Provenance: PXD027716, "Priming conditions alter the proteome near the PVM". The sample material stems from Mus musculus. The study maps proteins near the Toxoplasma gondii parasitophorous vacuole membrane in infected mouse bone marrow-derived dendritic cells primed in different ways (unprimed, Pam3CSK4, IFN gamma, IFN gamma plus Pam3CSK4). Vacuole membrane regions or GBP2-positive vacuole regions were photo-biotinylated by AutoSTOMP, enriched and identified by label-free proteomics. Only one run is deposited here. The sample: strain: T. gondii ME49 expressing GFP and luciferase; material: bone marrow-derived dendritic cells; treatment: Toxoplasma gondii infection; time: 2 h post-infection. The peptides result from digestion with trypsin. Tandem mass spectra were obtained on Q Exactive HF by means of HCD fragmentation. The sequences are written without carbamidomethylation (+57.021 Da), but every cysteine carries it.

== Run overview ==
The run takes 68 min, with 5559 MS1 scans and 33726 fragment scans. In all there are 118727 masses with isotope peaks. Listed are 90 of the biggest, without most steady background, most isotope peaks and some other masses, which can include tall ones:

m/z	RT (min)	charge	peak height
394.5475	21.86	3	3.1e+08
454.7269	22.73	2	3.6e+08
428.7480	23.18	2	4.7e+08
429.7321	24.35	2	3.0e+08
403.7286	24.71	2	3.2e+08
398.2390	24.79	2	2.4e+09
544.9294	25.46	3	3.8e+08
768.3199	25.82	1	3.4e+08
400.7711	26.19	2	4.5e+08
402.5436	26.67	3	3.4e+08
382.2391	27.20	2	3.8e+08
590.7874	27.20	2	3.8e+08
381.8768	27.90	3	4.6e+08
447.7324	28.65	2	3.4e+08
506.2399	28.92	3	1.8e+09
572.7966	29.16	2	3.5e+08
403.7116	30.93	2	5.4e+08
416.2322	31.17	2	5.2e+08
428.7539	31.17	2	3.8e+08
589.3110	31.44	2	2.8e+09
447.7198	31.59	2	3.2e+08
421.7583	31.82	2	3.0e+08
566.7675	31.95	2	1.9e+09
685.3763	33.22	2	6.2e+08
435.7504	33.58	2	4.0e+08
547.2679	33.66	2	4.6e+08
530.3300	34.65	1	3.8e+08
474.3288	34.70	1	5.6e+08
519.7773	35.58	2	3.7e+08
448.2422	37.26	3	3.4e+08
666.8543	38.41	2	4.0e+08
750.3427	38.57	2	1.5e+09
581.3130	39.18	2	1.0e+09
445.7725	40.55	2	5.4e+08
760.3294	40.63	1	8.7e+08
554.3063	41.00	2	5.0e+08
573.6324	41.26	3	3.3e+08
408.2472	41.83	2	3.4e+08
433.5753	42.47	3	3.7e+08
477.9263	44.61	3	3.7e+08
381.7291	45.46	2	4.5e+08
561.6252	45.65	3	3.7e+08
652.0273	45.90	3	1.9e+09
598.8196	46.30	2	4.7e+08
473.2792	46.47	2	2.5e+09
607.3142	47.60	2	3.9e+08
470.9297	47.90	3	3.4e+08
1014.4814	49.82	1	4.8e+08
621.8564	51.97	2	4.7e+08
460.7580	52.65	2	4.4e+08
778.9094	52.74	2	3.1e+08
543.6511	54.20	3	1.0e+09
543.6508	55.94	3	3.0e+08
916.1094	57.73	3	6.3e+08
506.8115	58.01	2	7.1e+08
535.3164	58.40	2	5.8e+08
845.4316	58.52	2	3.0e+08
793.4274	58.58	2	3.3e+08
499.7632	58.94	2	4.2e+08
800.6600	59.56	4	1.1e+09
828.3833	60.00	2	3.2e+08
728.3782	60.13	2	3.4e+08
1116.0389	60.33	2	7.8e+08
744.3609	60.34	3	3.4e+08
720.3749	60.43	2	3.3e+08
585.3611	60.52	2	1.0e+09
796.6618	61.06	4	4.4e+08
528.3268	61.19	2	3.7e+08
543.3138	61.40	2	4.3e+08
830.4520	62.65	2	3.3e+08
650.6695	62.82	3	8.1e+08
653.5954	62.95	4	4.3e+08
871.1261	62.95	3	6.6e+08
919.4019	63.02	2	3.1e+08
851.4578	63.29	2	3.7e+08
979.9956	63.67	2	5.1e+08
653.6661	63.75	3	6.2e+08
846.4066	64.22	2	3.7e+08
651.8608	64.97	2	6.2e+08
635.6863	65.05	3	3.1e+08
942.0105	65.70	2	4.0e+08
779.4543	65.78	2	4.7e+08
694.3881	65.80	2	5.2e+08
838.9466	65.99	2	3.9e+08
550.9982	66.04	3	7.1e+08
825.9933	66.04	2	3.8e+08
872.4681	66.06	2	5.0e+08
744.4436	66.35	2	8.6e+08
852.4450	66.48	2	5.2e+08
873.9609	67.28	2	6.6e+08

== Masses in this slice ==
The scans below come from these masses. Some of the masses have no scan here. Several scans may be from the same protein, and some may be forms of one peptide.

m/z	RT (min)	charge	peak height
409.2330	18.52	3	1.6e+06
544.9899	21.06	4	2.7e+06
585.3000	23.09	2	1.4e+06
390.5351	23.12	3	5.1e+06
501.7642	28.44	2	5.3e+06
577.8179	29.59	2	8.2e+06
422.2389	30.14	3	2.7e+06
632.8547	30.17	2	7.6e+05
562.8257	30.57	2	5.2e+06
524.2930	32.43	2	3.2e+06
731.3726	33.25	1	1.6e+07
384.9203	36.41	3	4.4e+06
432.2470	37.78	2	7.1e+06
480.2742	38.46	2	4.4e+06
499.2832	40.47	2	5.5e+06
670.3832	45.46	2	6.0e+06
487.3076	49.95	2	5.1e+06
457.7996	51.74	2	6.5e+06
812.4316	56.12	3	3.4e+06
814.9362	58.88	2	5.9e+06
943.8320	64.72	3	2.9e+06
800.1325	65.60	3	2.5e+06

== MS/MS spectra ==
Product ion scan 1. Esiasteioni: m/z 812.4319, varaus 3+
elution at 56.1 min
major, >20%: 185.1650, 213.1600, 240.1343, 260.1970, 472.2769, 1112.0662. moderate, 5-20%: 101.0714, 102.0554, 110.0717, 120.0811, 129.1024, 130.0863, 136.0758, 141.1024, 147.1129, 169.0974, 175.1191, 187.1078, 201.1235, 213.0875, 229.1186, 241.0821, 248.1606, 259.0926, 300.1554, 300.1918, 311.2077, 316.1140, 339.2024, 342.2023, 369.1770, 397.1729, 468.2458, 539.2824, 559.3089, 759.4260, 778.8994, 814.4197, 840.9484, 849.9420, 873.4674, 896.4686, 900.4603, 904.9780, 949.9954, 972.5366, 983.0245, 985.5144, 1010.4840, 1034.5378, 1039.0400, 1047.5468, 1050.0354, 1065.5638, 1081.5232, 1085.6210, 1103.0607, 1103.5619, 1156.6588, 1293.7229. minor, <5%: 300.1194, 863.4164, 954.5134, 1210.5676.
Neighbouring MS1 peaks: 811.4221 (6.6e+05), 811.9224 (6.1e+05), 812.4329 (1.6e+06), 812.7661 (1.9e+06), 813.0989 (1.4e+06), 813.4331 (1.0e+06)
Assigned peaks: {"y1 +K": 147.1129, "y2 +L": 260.1970, "y4 +PD": 472.2769, "y5 +S": 559.3089, "y7 +SI": 759.4260, "y8 +N": 873.4674, "y9 +V": 972.5366, "y10 +I": 1085.6210, "y11 +A": 1156.6588, "y12 +H": 1293.7229, "y16++": 840.9484, "y17++ +Q": 904.9780, "y18++ +V": 954.5134, "y19++ +G": 983.0245, "y20++ +E": 1047.5468, "y21++ +E": 1112.0662, "b2 +LV": 213.1600, "b3 +E": 342.2023, "y1-H2O": 129.1024, "y1-NH3": 130.0863, "y17-NH3++": 896.4686, "y20-NH3++": 1039.0400, "y21-H2O++": 1103.0607, "y21-NH3++": 1103.5619, "a2": 185.1650, "int. SI": 201.1235, "int. PD": 213.0875, "int. VE": 229.1186, "int. EE-H2O": 241.0821, "int. EE": 259.0926, "int. SPD": 300.1194, "int. EEG": 316.1140, "immonium Q": 101.0714, "immonium E": 102.0554, "immonium H": 110.0717}
Plausible peptides:
#1 LVEEGVQNATTHAIVNSISPDLK (firm)

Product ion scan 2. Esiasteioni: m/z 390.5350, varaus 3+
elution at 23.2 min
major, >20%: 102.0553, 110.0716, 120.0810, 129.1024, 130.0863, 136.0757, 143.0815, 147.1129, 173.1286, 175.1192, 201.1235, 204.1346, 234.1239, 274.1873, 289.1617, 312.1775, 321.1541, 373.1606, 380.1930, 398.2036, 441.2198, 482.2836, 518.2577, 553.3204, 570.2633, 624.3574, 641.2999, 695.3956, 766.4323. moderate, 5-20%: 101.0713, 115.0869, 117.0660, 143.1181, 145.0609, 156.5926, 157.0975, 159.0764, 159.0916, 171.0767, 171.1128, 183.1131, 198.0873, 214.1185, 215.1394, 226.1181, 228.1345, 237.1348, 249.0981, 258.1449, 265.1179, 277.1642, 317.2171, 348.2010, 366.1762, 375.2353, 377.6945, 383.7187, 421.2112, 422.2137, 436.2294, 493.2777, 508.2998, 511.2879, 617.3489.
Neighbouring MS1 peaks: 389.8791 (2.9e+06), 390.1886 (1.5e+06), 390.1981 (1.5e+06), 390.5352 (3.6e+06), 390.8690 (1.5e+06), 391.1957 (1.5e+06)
Assigned peaks: {"y1 +R": 175.1192, "y2 +H": 312.1775, "y2++": 156.5926, "y3 +E": 441.2198, "y4 +E": 570.2633, "y5 +A": 641.2999, "y5++": 321.1541, "y6++ +L": 377.6945, "y7++ +S": 421.2112, "b2-H2O": 198.0873, "b4-H2O": 398.2036, "b5-H2O": 511.2879, "a1": 101.0713, "immonium E": 102.0553, "immonium H": 110.0716}
Plausible peptides:
#1 QSLSLAEEHR (firm)
Likely also present: GSTGVAAAAGLHR/3 at m/z 389.88, with b2 145.0609, y4 482.2836, y5 553.3204, y6 624.3574, y7 695.3956, y8 766.4323

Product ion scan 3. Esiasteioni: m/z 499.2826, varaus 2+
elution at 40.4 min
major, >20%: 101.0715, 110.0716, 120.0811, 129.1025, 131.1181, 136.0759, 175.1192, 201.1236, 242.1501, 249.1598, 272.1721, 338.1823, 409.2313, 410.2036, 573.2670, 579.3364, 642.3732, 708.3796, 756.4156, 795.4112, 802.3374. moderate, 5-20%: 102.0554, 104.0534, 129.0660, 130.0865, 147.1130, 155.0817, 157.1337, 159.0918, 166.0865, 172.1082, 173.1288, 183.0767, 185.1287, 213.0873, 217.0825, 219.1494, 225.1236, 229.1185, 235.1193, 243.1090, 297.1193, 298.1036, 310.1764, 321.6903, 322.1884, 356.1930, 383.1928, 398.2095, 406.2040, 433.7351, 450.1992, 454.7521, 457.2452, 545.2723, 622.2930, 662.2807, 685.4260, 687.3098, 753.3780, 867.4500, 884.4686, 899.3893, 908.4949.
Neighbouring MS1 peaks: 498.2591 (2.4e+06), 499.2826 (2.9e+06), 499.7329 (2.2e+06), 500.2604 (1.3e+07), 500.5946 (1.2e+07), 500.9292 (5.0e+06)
Assigned peaks: {"y1 +R": 175.1192, "y5": 642.3732, "y5++": 321.6903, "y6 +N": 756.4156, "y7 +Q": 884.4686, "b2 +IQ": 242.1501, "b3 +N": 356.1930, "y7-NH3": 867.4500, "b2-NH3": 225.1236, "b3-H2O": 338.1823, "immonium Q": 101.0715, "immonium W": 159.0918}
Plausible peptides:
#1 IQNPALWR (firm)
Likely also present: QADLYISEGLHPR/3 at m/z 500.26, with y2 272.1721, y3 409.2313, y5 579.3364, y6 708.3796, y7 795.4112, y8 908.4949

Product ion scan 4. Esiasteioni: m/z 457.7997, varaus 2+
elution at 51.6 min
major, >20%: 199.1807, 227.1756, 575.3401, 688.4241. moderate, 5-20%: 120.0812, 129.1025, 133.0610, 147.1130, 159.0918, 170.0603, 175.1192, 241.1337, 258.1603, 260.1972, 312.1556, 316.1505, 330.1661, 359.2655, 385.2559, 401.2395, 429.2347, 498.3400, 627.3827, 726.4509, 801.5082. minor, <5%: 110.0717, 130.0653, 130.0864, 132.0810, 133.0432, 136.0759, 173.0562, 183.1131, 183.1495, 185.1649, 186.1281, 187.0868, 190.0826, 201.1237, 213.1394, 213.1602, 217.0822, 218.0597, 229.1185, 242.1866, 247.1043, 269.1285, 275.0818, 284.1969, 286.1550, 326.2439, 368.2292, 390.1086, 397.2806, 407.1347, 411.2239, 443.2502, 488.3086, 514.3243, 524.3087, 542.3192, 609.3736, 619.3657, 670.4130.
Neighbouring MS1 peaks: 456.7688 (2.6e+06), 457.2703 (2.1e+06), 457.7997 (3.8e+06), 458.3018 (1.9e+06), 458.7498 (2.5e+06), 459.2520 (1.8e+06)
Assigned peaks: {"y1 +K": 147.1130, "y2 +L": 260.1972, "y3 +V": 359.2655, "y4 +E": 488.3086, "y5 +S": 575.3401, "y6 +I": 688.4241, "y7 +I": 801.5082, "b2 +LI": 227.1756, "y1-H2O": 129.1025, "y1-NH3": 130.0864, "y2-H2O": 242.1866, "y6-H2O": 670.4130, "a2": 199.1807, "int. IS-H2O": 183.1131, "int. VL-CO": 185.1649, "int. IS": 201.1237, "int. VL": 213.1602, "int. SE": 217.0822, "int. EV": 229.1185, "int. ISE-H2O": 312.1556, "int. SEV": 316.1505, "int. ISE": 330.1661, "int. ISEV": 429.2347, "int. IISE": 443.2502}
Plausible peptides:
#1 LIISEVLK (firm)
Likely also present: WVELPIR/2 at m/z 456.77, with y1 175.1192, b2 286.1550, y3 385.2559, y4 498.3400, y5 627.3827, y6 726.4509

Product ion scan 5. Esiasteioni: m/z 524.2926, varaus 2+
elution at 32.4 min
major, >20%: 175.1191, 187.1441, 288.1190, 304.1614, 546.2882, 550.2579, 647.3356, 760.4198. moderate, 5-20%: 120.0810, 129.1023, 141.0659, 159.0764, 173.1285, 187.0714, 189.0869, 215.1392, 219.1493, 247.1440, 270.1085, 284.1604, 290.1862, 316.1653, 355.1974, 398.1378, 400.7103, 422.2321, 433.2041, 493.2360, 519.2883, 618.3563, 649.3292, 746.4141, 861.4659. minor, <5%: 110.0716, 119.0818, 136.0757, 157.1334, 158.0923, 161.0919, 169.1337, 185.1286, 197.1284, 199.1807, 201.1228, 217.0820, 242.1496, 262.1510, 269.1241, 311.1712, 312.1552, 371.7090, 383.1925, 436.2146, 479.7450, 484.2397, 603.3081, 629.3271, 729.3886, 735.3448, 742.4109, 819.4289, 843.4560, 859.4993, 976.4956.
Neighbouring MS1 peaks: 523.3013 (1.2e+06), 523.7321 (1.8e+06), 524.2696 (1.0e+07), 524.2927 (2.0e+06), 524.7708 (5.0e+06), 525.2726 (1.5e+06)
Assigned peaks: {"y1 +R": 175.1191, "y2 +S": 262.1510, "y5 +SGI": 519.2883, "y6 +V": 618.3563, "y7 +Q": 746.4141, "y8 +I": 859.4993, "b2 +TS": 189.0869, "y1-NH3": 158.0923, "y7-NH3": 729.3886, "b3-H2O": 284.1604, "a2": 161.0919}
Plausible peptides:
#1 TSIQVSGISR (good)
Likely also present: ADTLTLEER/2 at m/z 524.27, with b2 187.0714, b3 288.1190, y2 304.1614, y3 433.2041, y4 546.2882, y5 647.3356, y6 760.4198, y7 861.4659, y8 976.4956

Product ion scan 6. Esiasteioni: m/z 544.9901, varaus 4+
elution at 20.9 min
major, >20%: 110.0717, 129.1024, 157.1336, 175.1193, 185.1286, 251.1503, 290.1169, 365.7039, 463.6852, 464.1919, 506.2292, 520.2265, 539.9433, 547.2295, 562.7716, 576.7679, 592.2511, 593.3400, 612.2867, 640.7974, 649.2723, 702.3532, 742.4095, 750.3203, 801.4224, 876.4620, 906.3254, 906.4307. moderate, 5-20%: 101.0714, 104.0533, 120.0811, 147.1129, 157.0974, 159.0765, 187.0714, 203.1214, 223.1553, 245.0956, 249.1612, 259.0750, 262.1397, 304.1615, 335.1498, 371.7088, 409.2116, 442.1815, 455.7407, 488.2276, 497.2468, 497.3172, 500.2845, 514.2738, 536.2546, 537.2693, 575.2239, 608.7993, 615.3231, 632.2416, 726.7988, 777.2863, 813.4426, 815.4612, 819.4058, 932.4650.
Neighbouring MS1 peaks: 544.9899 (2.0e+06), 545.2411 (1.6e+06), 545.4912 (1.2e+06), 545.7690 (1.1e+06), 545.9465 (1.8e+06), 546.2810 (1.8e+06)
Assigned peaks: {"y1 +R": 175.1193, "y2 +E": 304.1615, "y3 +C": 464.1919, "y4 +Q": 592.2511, "y5 +G": 649.2723, "y6 +T": 750.3203, "b2 +GV": 157.0974, "b8++": 463.6852, "b9++ +L": 520.2265, "b10++ +I": 576.7679, "b11++ +A": 612.2867, "b12++ +G": 640.7974, "y4-NH3": 575.2239, "y5-NH3": 632.2416, "a2": 129.1024, "int. IA-CO": 157.1336, "int. TG": 159.0765, "int. IA": 185.1286, "immonium Q": 101.0714, "immonium M": 104.0533, "immonium H": 110.0717}
Plausible peptides:
#1 GVMM[+31.9898]HHSNLIAGM[+15.9949]TGQCER (tentative)
#2 GVM[+31.9898]MHHSNLIAGM[+15.9949]TGQCER (tentative)
These differ only in where the modification sits.

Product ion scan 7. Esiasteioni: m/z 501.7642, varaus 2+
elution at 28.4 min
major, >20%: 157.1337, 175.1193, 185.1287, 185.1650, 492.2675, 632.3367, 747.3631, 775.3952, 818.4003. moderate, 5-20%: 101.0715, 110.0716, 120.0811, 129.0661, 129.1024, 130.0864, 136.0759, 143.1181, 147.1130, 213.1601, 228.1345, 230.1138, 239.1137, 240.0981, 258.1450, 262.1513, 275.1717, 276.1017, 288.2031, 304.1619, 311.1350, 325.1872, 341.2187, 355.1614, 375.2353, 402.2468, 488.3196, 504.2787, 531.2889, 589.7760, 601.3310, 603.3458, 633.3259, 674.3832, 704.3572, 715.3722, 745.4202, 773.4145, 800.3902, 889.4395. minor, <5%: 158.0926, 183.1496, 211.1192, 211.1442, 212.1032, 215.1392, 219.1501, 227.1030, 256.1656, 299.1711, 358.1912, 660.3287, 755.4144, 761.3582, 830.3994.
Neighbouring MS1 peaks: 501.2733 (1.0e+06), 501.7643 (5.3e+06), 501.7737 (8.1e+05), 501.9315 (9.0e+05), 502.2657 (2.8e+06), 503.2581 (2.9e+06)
Assigned peaks: {"y1 +R": 175.1193, "y2 +L": 288.2031, "y3 +N": 402.2468, "y4 +E": 531.2889, "y5 +T": 632.3367, "y6 +D": 747.3631, "y7 +A": 818.4003, "b2 +AL": 185.1287, "b3 +A": 256.1656, "y1-NH3": 158.0926, "y7-H2O": 800.3902, "a2": 157.1337, "int. NL": 228.1345}
Plausible peptides:
#1 ALADTENLR (firm)

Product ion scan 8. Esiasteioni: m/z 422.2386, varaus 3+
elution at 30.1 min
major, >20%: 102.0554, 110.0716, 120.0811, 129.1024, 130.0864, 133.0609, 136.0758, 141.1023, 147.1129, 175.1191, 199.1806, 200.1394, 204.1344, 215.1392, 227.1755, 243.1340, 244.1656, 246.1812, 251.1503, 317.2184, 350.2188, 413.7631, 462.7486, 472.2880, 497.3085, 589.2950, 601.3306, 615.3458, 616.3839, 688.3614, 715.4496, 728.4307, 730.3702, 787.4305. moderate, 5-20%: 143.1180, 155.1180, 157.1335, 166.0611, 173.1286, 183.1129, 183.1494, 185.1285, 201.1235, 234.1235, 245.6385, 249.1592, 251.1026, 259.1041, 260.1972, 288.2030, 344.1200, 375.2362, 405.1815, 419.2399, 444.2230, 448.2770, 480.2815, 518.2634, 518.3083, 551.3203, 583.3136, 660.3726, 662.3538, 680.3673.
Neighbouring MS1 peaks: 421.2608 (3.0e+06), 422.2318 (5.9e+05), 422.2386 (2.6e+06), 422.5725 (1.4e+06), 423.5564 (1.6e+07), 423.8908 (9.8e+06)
Assigned peaks: {"y1 +K": 147.1129, "y2 +V": 246.1812, "y6": 589.2950, "y7 +V": 688.3614, "y8 +V": 787.4305, "y9++ +H": 462.7486, "y1-H2O": 129.1024, "y1-NH3": 130.0864, "a2": 200.1394, "int. GGND": 344.1200, "int. IHV": 350.2188, "immonium H": 110.0716}
Plausible peptides:
#1 NIIHVVGGNDVK (firm)

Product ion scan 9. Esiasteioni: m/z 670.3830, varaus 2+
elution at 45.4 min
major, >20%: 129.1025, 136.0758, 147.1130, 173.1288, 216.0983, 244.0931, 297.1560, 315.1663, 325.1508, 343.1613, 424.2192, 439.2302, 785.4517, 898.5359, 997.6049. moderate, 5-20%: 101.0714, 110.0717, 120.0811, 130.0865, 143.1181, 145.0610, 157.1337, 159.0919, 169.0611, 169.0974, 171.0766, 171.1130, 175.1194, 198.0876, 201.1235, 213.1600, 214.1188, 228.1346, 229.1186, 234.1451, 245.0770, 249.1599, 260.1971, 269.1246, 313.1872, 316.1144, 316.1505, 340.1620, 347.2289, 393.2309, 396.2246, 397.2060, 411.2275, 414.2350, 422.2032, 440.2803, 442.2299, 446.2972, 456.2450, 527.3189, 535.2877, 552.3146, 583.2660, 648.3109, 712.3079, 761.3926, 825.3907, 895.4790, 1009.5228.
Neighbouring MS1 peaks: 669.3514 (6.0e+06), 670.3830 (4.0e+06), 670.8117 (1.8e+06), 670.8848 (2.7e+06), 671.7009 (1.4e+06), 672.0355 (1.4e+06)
Assigned peaks: {"y1 +K": 147.1130, "y2 +S": 234.1451, "y3 +I": 347.2289, "y4 +V": 446.2972, "y8": 785.4517, "y8++": 393.2309, "y9 +L": 898.5359, "y10 +V": 997.6049, "b3 +EGG": 244.0931, "b4 +V": 343.1613, "b5 +V": 442.2299, "y1-H2O": 129.1025, "y1-NH3": 130.0865, "b2-H2O": 169.0611, "b4-H2O": 325.1508, "b5-H2O": 424.2192, "a3": 216.0983, "a4": 315.1663, "a5": 414.2350, "int. GGV": 214.1188, "int. PGN": 269.1246, "int. GGVV": 313.1872, "int. PGNA": 340.1620, "int. PGNAV": 439.2302, "int. PGNAVI": 552.3146}
Plausible peptides:
#1 EGGVVLPGNAVISK (firm)

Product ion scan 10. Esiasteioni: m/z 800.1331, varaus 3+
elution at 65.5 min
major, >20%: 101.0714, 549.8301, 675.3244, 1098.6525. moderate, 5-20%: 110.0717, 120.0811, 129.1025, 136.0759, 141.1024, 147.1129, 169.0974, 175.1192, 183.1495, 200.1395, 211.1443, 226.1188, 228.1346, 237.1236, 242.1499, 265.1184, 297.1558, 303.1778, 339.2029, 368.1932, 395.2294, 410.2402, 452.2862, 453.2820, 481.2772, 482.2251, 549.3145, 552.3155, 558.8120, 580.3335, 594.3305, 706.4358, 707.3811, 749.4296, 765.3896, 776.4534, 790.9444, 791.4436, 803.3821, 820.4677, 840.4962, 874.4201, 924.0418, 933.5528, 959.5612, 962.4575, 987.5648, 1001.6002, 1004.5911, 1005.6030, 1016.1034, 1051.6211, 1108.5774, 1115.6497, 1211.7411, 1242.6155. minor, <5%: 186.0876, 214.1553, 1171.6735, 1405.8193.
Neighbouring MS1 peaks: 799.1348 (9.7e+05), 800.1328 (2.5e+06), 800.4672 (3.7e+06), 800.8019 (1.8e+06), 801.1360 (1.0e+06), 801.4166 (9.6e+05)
Assigned peaks: {"y1 +R": 175.1192, "y9": 1001.6002, "y10 +P": 1098.6525, "y10++": 549.8301, "y11 +L": 1211.7411, "y13 +GH": 1405.8193, "y17++": 924.0418, "y18++ +A": 959.5612, "y19++ +L": 1016.1034, "y20++ +A": 1051.6211, "y21++ +Q": 1115.6497, "y22+++ +P": 776.4534, "b2 +AP": 169.0974, "b3 +Q": 297.1558, "b4 +A": 368.1932, "b5 +L": 481.2772, "b6 +A": 552.3155, "b12++": 594.3305, "b16++": 791.4436, "a2": 141.1024, "a5": 453.2820, "int. LP-CO": 183.1495, "int. QG": 186.0876, "int. LP": 211.1443, "int. LQ-CO": 214.1553, "int. PQ": 226.1188, "int. LQ": 242.1499, "int. LPPS": 395.2294, "int. PQAL": 410.2402, "immonium Q": 101.0714, "immonium H": 110.0717}
Plausible peptides:
#1 APQALASILQGHLPPSTLLTTLR (firm)

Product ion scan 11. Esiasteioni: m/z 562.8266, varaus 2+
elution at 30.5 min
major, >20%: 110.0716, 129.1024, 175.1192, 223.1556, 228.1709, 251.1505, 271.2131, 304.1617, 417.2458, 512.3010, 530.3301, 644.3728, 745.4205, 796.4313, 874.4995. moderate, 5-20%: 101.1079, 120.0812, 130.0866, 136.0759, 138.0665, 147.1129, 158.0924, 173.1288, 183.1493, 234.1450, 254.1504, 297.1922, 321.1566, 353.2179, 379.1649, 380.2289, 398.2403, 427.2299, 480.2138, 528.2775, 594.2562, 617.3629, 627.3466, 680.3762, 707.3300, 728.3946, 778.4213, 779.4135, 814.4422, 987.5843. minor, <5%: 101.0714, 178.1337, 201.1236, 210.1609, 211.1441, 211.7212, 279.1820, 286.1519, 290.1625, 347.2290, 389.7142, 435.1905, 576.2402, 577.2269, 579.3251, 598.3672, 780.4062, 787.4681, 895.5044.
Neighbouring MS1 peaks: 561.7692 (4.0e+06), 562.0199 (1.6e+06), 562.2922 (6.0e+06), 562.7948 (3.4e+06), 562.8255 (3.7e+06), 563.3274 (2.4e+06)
Assigned peaks: {"y1 +K": 147.1129, "y2 +S": 234.1450, "y3 +L": 347.2290, "y6 +AQA": 617.3629, "y8 +GL": 787.4681, "y9 +S": 874.4995, "y10 +I": 987.5843, "b2 +HI": 251.1505, "b6": 579.3251, "b8 +QA": 778.4213, "b8++": 389.7142, "y1-H2O": 129.1024, "y1-NH3": 130.0866, "a2": 223.1556, "immonium Q": 101.0714, "immonium K": 101.1079, "immonium H": 110.0716}
Plausible peptides:
#1 HISGLAQALSK (firm)

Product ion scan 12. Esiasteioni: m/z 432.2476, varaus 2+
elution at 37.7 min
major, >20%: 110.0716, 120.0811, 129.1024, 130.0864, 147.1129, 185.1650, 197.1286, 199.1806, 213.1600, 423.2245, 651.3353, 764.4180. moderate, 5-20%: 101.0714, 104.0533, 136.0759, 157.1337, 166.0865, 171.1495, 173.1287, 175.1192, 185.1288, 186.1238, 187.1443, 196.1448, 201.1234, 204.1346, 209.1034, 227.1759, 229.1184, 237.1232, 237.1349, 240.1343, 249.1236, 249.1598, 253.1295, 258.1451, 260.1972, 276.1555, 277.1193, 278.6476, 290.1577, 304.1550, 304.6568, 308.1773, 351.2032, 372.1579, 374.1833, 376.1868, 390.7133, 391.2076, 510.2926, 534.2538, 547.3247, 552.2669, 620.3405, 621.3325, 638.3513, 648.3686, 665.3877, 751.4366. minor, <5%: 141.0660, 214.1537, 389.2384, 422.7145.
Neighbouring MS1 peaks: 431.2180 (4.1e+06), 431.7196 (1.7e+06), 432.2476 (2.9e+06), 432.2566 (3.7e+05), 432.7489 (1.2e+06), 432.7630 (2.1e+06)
Assigned peaks: {"y1 +K": 147.1129, "y2 +E": 276.1555, "y3 +F": 423.2245, "y4 +E": 552.2669, "y5 +V": 651.3353, "y6 +L": 764.4180, "b2 +VL": 213.1600, "y1-H2O": 129.1024, "y1-NH3": 130.0864, "y2-H2O": 258.1451, "y4-H2O": 534.2538, "a2": 185.1650, "int. VE-CO": 201.1234, "int. VE": 229.1184, "int. EF-CO": 249.1236, "int. EF": 277.1193, "int. VEF": 376.1868, "immonium F": 120.0811}
Plausible peptides:
#1 VLVEFEK (firm)

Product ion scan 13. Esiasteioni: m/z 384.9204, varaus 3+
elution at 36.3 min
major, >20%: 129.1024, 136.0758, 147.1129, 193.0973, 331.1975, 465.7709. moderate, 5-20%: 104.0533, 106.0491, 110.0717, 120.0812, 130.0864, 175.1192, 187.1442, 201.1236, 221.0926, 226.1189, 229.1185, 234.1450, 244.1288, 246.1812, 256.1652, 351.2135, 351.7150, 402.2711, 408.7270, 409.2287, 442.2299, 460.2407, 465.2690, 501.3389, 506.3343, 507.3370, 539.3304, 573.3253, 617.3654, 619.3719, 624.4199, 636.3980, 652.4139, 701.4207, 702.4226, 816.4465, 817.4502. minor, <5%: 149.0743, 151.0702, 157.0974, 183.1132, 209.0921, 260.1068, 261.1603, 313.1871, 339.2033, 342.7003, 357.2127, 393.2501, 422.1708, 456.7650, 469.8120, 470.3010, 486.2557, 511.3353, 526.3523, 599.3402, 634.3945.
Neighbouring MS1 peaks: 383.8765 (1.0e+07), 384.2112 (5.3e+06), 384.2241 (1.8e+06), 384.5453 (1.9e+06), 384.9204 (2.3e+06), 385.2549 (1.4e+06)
Assigned peaks: {"y1 +K": 147.1129, "y2 +V": 246.1812, "y4 +GV": 402.2711, "y5 +V": 501.3389, "y9++": 469.8120, "y10++ +L": 526.3523, "b5": 539.3304, "b6 +L": 652.4139, "y1-H2O": 129.1024, "y1-NH3": 130.0864, "b5-H2O++": 261.1603, "a2": 187.1442, "a5": 511.3353, "a6": 624.4199}
Plausible peptides:
#1 TLRPALVGVVK (firm)
Likely also present: GYLDKLEPSK/3 at m/z 383.88, with b2 221.0926, y2 234.1450, y3 331.1975, y4 460.2407, y5 573.3253, y6 701.4207, y7 816.4465

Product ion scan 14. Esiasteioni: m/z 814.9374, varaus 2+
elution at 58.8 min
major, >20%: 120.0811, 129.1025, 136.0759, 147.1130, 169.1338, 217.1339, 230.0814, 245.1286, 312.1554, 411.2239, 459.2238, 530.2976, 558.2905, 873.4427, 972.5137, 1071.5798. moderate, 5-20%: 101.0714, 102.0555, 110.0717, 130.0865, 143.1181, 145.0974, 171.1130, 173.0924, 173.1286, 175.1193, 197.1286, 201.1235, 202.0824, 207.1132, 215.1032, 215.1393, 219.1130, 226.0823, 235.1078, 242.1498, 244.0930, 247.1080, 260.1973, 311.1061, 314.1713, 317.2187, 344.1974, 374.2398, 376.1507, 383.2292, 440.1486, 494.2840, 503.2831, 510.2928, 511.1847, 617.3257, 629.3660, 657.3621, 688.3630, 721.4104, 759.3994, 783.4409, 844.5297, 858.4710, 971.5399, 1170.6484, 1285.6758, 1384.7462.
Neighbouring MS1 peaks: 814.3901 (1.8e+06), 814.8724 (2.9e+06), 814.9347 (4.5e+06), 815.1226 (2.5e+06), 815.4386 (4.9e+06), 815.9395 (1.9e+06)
Assigned peaks: {"y1 +K": 147.1130, "y2 +L": 260.1973, "y3 +N": 374.2398, "y4 +E": 503.2831, "y5 +N": 617.3257, "y6 +A": 688.3630, "y7 +A": 759.3994, "y8 +N": 873.4427, "y9 +V": 972.5137, "y10 +V": 1071.5798, "y11 +V": 1170.6484, "y12 +D": 1285.6758, "y13 +V": 1384.7462, "b2 +FP": 245.1286, "b3 +V": 344.1974, "b4 +D": 459.2238, "b5 +V": 558.2905, "b6 +V": 657.3621, "y1-H2O": 129.1025, "y1-NH3": 130.0865, "a2": 217.1339, "a5": 530.2976, "a6": 629.3660, "int. PVD": 312.1554, "int. VDV": 314.1713, "int. PVDV": 411.2239, "int. PVDVV": 510.2928, "immonium E": 102.0555, "immonium F": 120.0811}
Plausible peptides:
#1 FPVDVVVNAANENLK (firm)

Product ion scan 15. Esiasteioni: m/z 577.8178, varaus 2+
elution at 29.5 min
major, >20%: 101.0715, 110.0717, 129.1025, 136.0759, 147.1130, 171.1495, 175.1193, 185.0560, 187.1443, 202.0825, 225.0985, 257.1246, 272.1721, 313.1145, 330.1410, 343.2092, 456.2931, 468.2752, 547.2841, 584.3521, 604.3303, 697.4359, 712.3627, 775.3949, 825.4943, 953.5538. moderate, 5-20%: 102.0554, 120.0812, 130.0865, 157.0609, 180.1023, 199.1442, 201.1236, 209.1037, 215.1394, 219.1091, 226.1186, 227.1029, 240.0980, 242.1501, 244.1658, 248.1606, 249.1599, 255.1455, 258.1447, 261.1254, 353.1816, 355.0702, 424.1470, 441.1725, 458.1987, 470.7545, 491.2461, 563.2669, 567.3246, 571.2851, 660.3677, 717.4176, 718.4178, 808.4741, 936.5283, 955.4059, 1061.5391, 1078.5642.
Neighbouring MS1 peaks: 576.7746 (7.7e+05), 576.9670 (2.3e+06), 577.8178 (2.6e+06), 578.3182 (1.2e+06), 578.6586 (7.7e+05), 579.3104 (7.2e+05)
Assigned peaks: {"y1 +R": 175.1193, "y2 +P": 272.1721, "y3 +A": 343.2092, "y4 +L": 456.2931, "y5 +Q": 584.3521, "y6 +L": 697.4359, "y7 +Q": 825.4943, "y8 +Q": 953.5538, "b2 +SN": 202.0825, "b3 +Q": 330.1410, "b4 +Q": 458.1987, "b5 +L": 571.2851, "y2-NH3": 255.1455, "y5-NH3": 567.3246, "y7-NH3": 808.4741, "y8-NH3": 936.5283, "b2-NH3": 185.0560, "b3-NH3": 313.1145, "b4-NH3": 441.1725, "int. QL": 242.1501, "int. QQ": 257.1246, "immonium Q": 101.0715}
Plausible peptides:
#1 SNQQLQLAPR (firm)

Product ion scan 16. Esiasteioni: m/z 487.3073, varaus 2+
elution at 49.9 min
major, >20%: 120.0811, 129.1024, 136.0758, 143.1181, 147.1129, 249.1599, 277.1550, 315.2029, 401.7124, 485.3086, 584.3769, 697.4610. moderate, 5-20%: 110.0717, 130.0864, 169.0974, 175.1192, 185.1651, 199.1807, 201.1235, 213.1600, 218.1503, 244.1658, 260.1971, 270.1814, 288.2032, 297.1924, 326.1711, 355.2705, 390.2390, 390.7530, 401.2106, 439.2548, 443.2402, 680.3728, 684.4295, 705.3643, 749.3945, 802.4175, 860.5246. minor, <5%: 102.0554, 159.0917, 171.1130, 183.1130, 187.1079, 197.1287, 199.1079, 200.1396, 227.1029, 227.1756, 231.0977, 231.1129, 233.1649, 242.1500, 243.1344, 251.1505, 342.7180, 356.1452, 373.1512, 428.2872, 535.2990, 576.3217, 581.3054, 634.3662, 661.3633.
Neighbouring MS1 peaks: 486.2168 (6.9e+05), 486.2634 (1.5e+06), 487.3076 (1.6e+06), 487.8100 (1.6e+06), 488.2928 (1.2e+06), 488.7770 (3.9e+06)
Assigned peaks: {"y1 +K": 147.1129, "y2 +A": 218.1503, "y3 +P": 315.2029, "y4 +L": 428.2872, "y5 +G": 485.3086, "y6 +V": 584.3769, "y7 +L": 697.4610, "y8 +Y": 860.5246, "b2 +IY": 277.1550, "b3 +L": 390.2390, "y1-H2O": 129.1024, "y1-NH3": 130.0864, "y2-H2O": 200.1396, "y2-NH3": 201.1235, "y3-H2O": 297.1924, "a2": 249.1599, "int. GL-CO": 143.1181, "int. PA": 169.0974, "int. GL": 171.1130, "int. LV-CO": 185.1651, "int. LV": 213.1600, "int. LVG": 270.1814, "immonium Y": 136.0758}
Plausible peptides:
#1 IYLVGLPAK (firm)

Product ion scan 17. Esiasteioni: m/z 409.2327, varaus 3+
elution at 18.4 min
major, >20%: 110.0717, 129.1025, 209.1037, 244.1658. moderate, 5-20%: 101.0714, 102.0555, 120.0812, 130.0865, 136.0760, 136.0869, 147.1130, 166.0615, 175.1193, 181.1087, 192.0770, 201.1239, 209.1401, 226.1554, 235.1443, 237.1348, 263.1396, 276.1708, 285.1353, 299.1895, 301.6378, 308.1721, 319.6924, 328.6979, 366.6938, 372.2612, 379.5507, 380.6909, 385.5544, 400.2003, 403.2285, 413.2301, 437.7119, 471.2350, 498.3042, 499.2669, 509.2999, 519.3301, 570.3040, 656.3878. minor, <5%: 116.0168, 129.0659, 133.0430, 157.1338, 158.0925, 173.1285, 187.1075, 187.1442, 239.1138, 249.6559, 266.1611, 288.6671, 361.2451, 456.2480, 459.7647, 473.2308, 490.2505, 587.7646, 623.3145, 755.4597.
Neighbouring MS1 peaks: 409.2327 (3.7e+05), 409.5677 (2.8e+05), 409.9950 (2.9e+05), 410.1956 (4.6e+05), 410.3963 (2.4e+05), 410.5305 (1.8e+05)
Assigned peaks: {"y1 +K": 147.1130, "y2 +P": 244.1658, "y3 +K": 372.2612, "y4 +F": 519.3301, "y5 +H": 656.3878, "y5++": 328.6979, "y6 +V": 755.4597, "y7++ +Y": 459.7647, "y8++ +V": 509.2999, "y9+++ +H": 385.5544, "b2 +AH": 209.1037, "b3 +V": 308.1721, "b4 +Y": 471.2350, "b5 +V": 570.3040, "y1-H2O": 129.1025, "y1-NH3": 130.0865, "y2-H2O": 226.1554, "a2": 181.1087, "prec-H2O+++": 403.2285, "int. HV-CO": 209.1401, "int. VY-CO": 235.1443, "int. HV": 237.1348, "int. VY": 263.1396, "int. FK": 276.1708, "int. HF": 285.1353, "int. HVY": 400.2003, "int. HFK": 413.2301, "int. HVYV": 499.2669, "immonium H": 110.0717, "immonium F": 120.0812, "immonium Y": 136.0760}
Plausible peptides:
#1 AHVYVHFKPK (firm)

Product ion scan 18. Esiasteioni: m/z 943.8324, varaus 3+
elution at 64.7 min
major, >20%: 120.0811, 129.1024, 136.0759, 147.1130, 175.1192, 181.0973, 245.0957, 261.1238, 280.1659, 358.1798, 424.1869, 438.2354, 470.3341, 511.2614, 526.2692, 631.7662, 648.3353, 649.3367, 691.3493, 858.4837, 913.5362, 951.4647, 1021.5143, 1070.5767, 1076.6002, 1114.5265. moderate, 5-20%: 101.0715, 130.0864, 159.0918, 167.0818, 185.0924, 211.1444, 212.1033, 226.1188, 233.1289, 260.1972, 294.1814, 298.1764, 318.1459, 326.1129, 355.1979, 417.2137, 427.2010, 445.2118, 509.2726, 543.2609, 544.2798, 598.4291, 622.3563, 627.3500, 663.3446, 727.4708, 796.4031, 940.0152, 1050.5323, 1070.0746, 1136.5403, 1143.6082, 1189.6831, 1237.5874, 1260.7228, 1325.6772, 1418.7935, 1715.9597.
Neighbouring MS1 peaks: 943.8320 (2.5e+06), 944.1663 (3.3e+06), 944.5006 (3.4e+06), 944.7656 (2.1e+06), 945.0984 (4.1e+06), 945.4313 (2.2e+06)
Assigned peaks: {"y1 +K": 147.1130, "y2 +I": 260.1972, "y4 +PL": 470.3341, "y5 +K": 598.4291, "y6 +E": 727.4708, "y8 +GE": 913.5362, "y9 +Y": 1076.6002, "y10 +L": 1189.6831, "y11 +A": 1260.7228, "y13 +GT": 1418.7935, "y16 +PSL": 1715.9597, "y16++": 858.4837, "y17++ +Y": 940.0152, "y19++ +PY": 1070.0746, "y20++ +F": 1143.6082, "b2 +M[+15.9949]P": 245.0957, "b3 +L": 358.1798, "b4 +S": 445.2118, "b5 +V": 544.2798, "b6 +F": 691.3493, "b8 +PY": 951.4647, "b9 +Y": 1114.5265, "y1-H2O": 129.1024, "y1-NH3": 130.0864, "y11-NH3++": 622.3563, "b2-CH4SO": 181.0973, "b3-CH4SO": 294.1814, "b4-H2O": 427.2010, "b5-H2O": 526.2692, "b6-CH4SO": 627.3500, "b9-CH4SO": 1050.5323, "a4": 417.2137, "int. PS-H2O": 167.0818, "int. PS": 185.0924, "int. PL": 211.1444, "int. PY-CO": 233.1289, "int. PY": 261.1238, "int. PLS-H2O": 280.1659, "int. PLS": 298.1764, "int. EKP": 355.1979, "int. PYY": 424.1869, "immonium F": 120.0811, "immonium Y": 136.0759, "y19++ 13C": 1070.5767}
Plausible peptides:
#1 M[+15.9949]PLSVFPYYPSLGTALYGEEKPLIK (firm)
Likely also present: LDWSHNFTNM[+15.9949]LGYTDPQFTELMR/3 at m/z 944.76, with y1 175.1192, y5 649.3367, y6 796.4031, y8 1021.5143, y9 1136.5403, y10 1237.5874

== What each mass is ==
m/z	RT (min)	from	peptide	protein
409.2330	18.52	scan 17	AHVYVHFKPK	Parp14
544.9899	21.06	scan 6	GVMM[+31.9898]HHSNLIAGM[+15.9949]TGQCER (site uncertain)	Acsl4
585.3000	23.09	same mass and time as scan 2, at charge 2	QSLSLAEEHR	Parp14
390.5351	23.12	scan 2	QSLSLAEEHR	Parp14
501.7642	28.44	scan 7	ALADTENLR	Grpel1
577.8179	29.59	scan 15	SNQQLQLAPR	Parp14
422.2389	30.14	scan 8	NIIHVVGGNDVK	Parp14
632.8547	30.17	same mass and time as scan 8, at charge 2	NIIHVVGGNDVK	Parp14
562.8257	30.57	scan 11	HISGLAQALSK	Parp14
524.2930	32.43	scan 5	TSIQVSGISR	Parp14
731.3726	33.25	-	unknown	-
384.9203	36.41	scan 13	TLRPALVGVVK	Grpel1
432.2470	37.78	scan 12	VLVEFEK	Parp14
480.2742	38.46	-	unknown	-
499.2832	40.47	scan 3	IQNPALWR	Parp14
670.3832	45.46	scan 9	EGGVVLPGNAVISK	Parp14
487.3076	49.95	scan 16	IYLVGLPAK	Parp14
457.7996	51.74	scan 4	LIISEVLK	Parp14
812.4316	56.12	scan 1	LVEEGVQNATTHAIVNSISPDLK	Parp14
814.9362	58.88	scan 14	FPVDVVVNAANENLK	Parp14
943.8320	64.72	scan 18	M[+15.9949]PLSVFPYYPSLGTALYGEEKPLIK	Parp14
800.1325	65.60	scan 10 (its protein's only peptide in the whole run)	APQALASILQGHLPPSTLLTTLR	Hps6 (rests on one peptide)

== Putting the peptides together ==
- Scans 1, 2, 3, 4, 5, 8, 9, 11, 12, 14, 15, 16, 17 and 18: 14 peptides of Protein mono-ADP-ribosyltransferase PARP14 (Parp14, Q2EMV9). These scans cover residues 212-221, 292-316, 422-428, 697-706, 825-850, 866-879, 914-923, 968-976, 1029-1051, 1159-1166, 1308-1319, 1509-1518 and 1667-1674 of its 1817 residues.
- Scans 7 and 13: 2 peptides of GrpE protein homolog 1, mitochondrial (Grpel1, Q99LP6). These scans cover residues 81-89 and 205-215 of its 217 residues.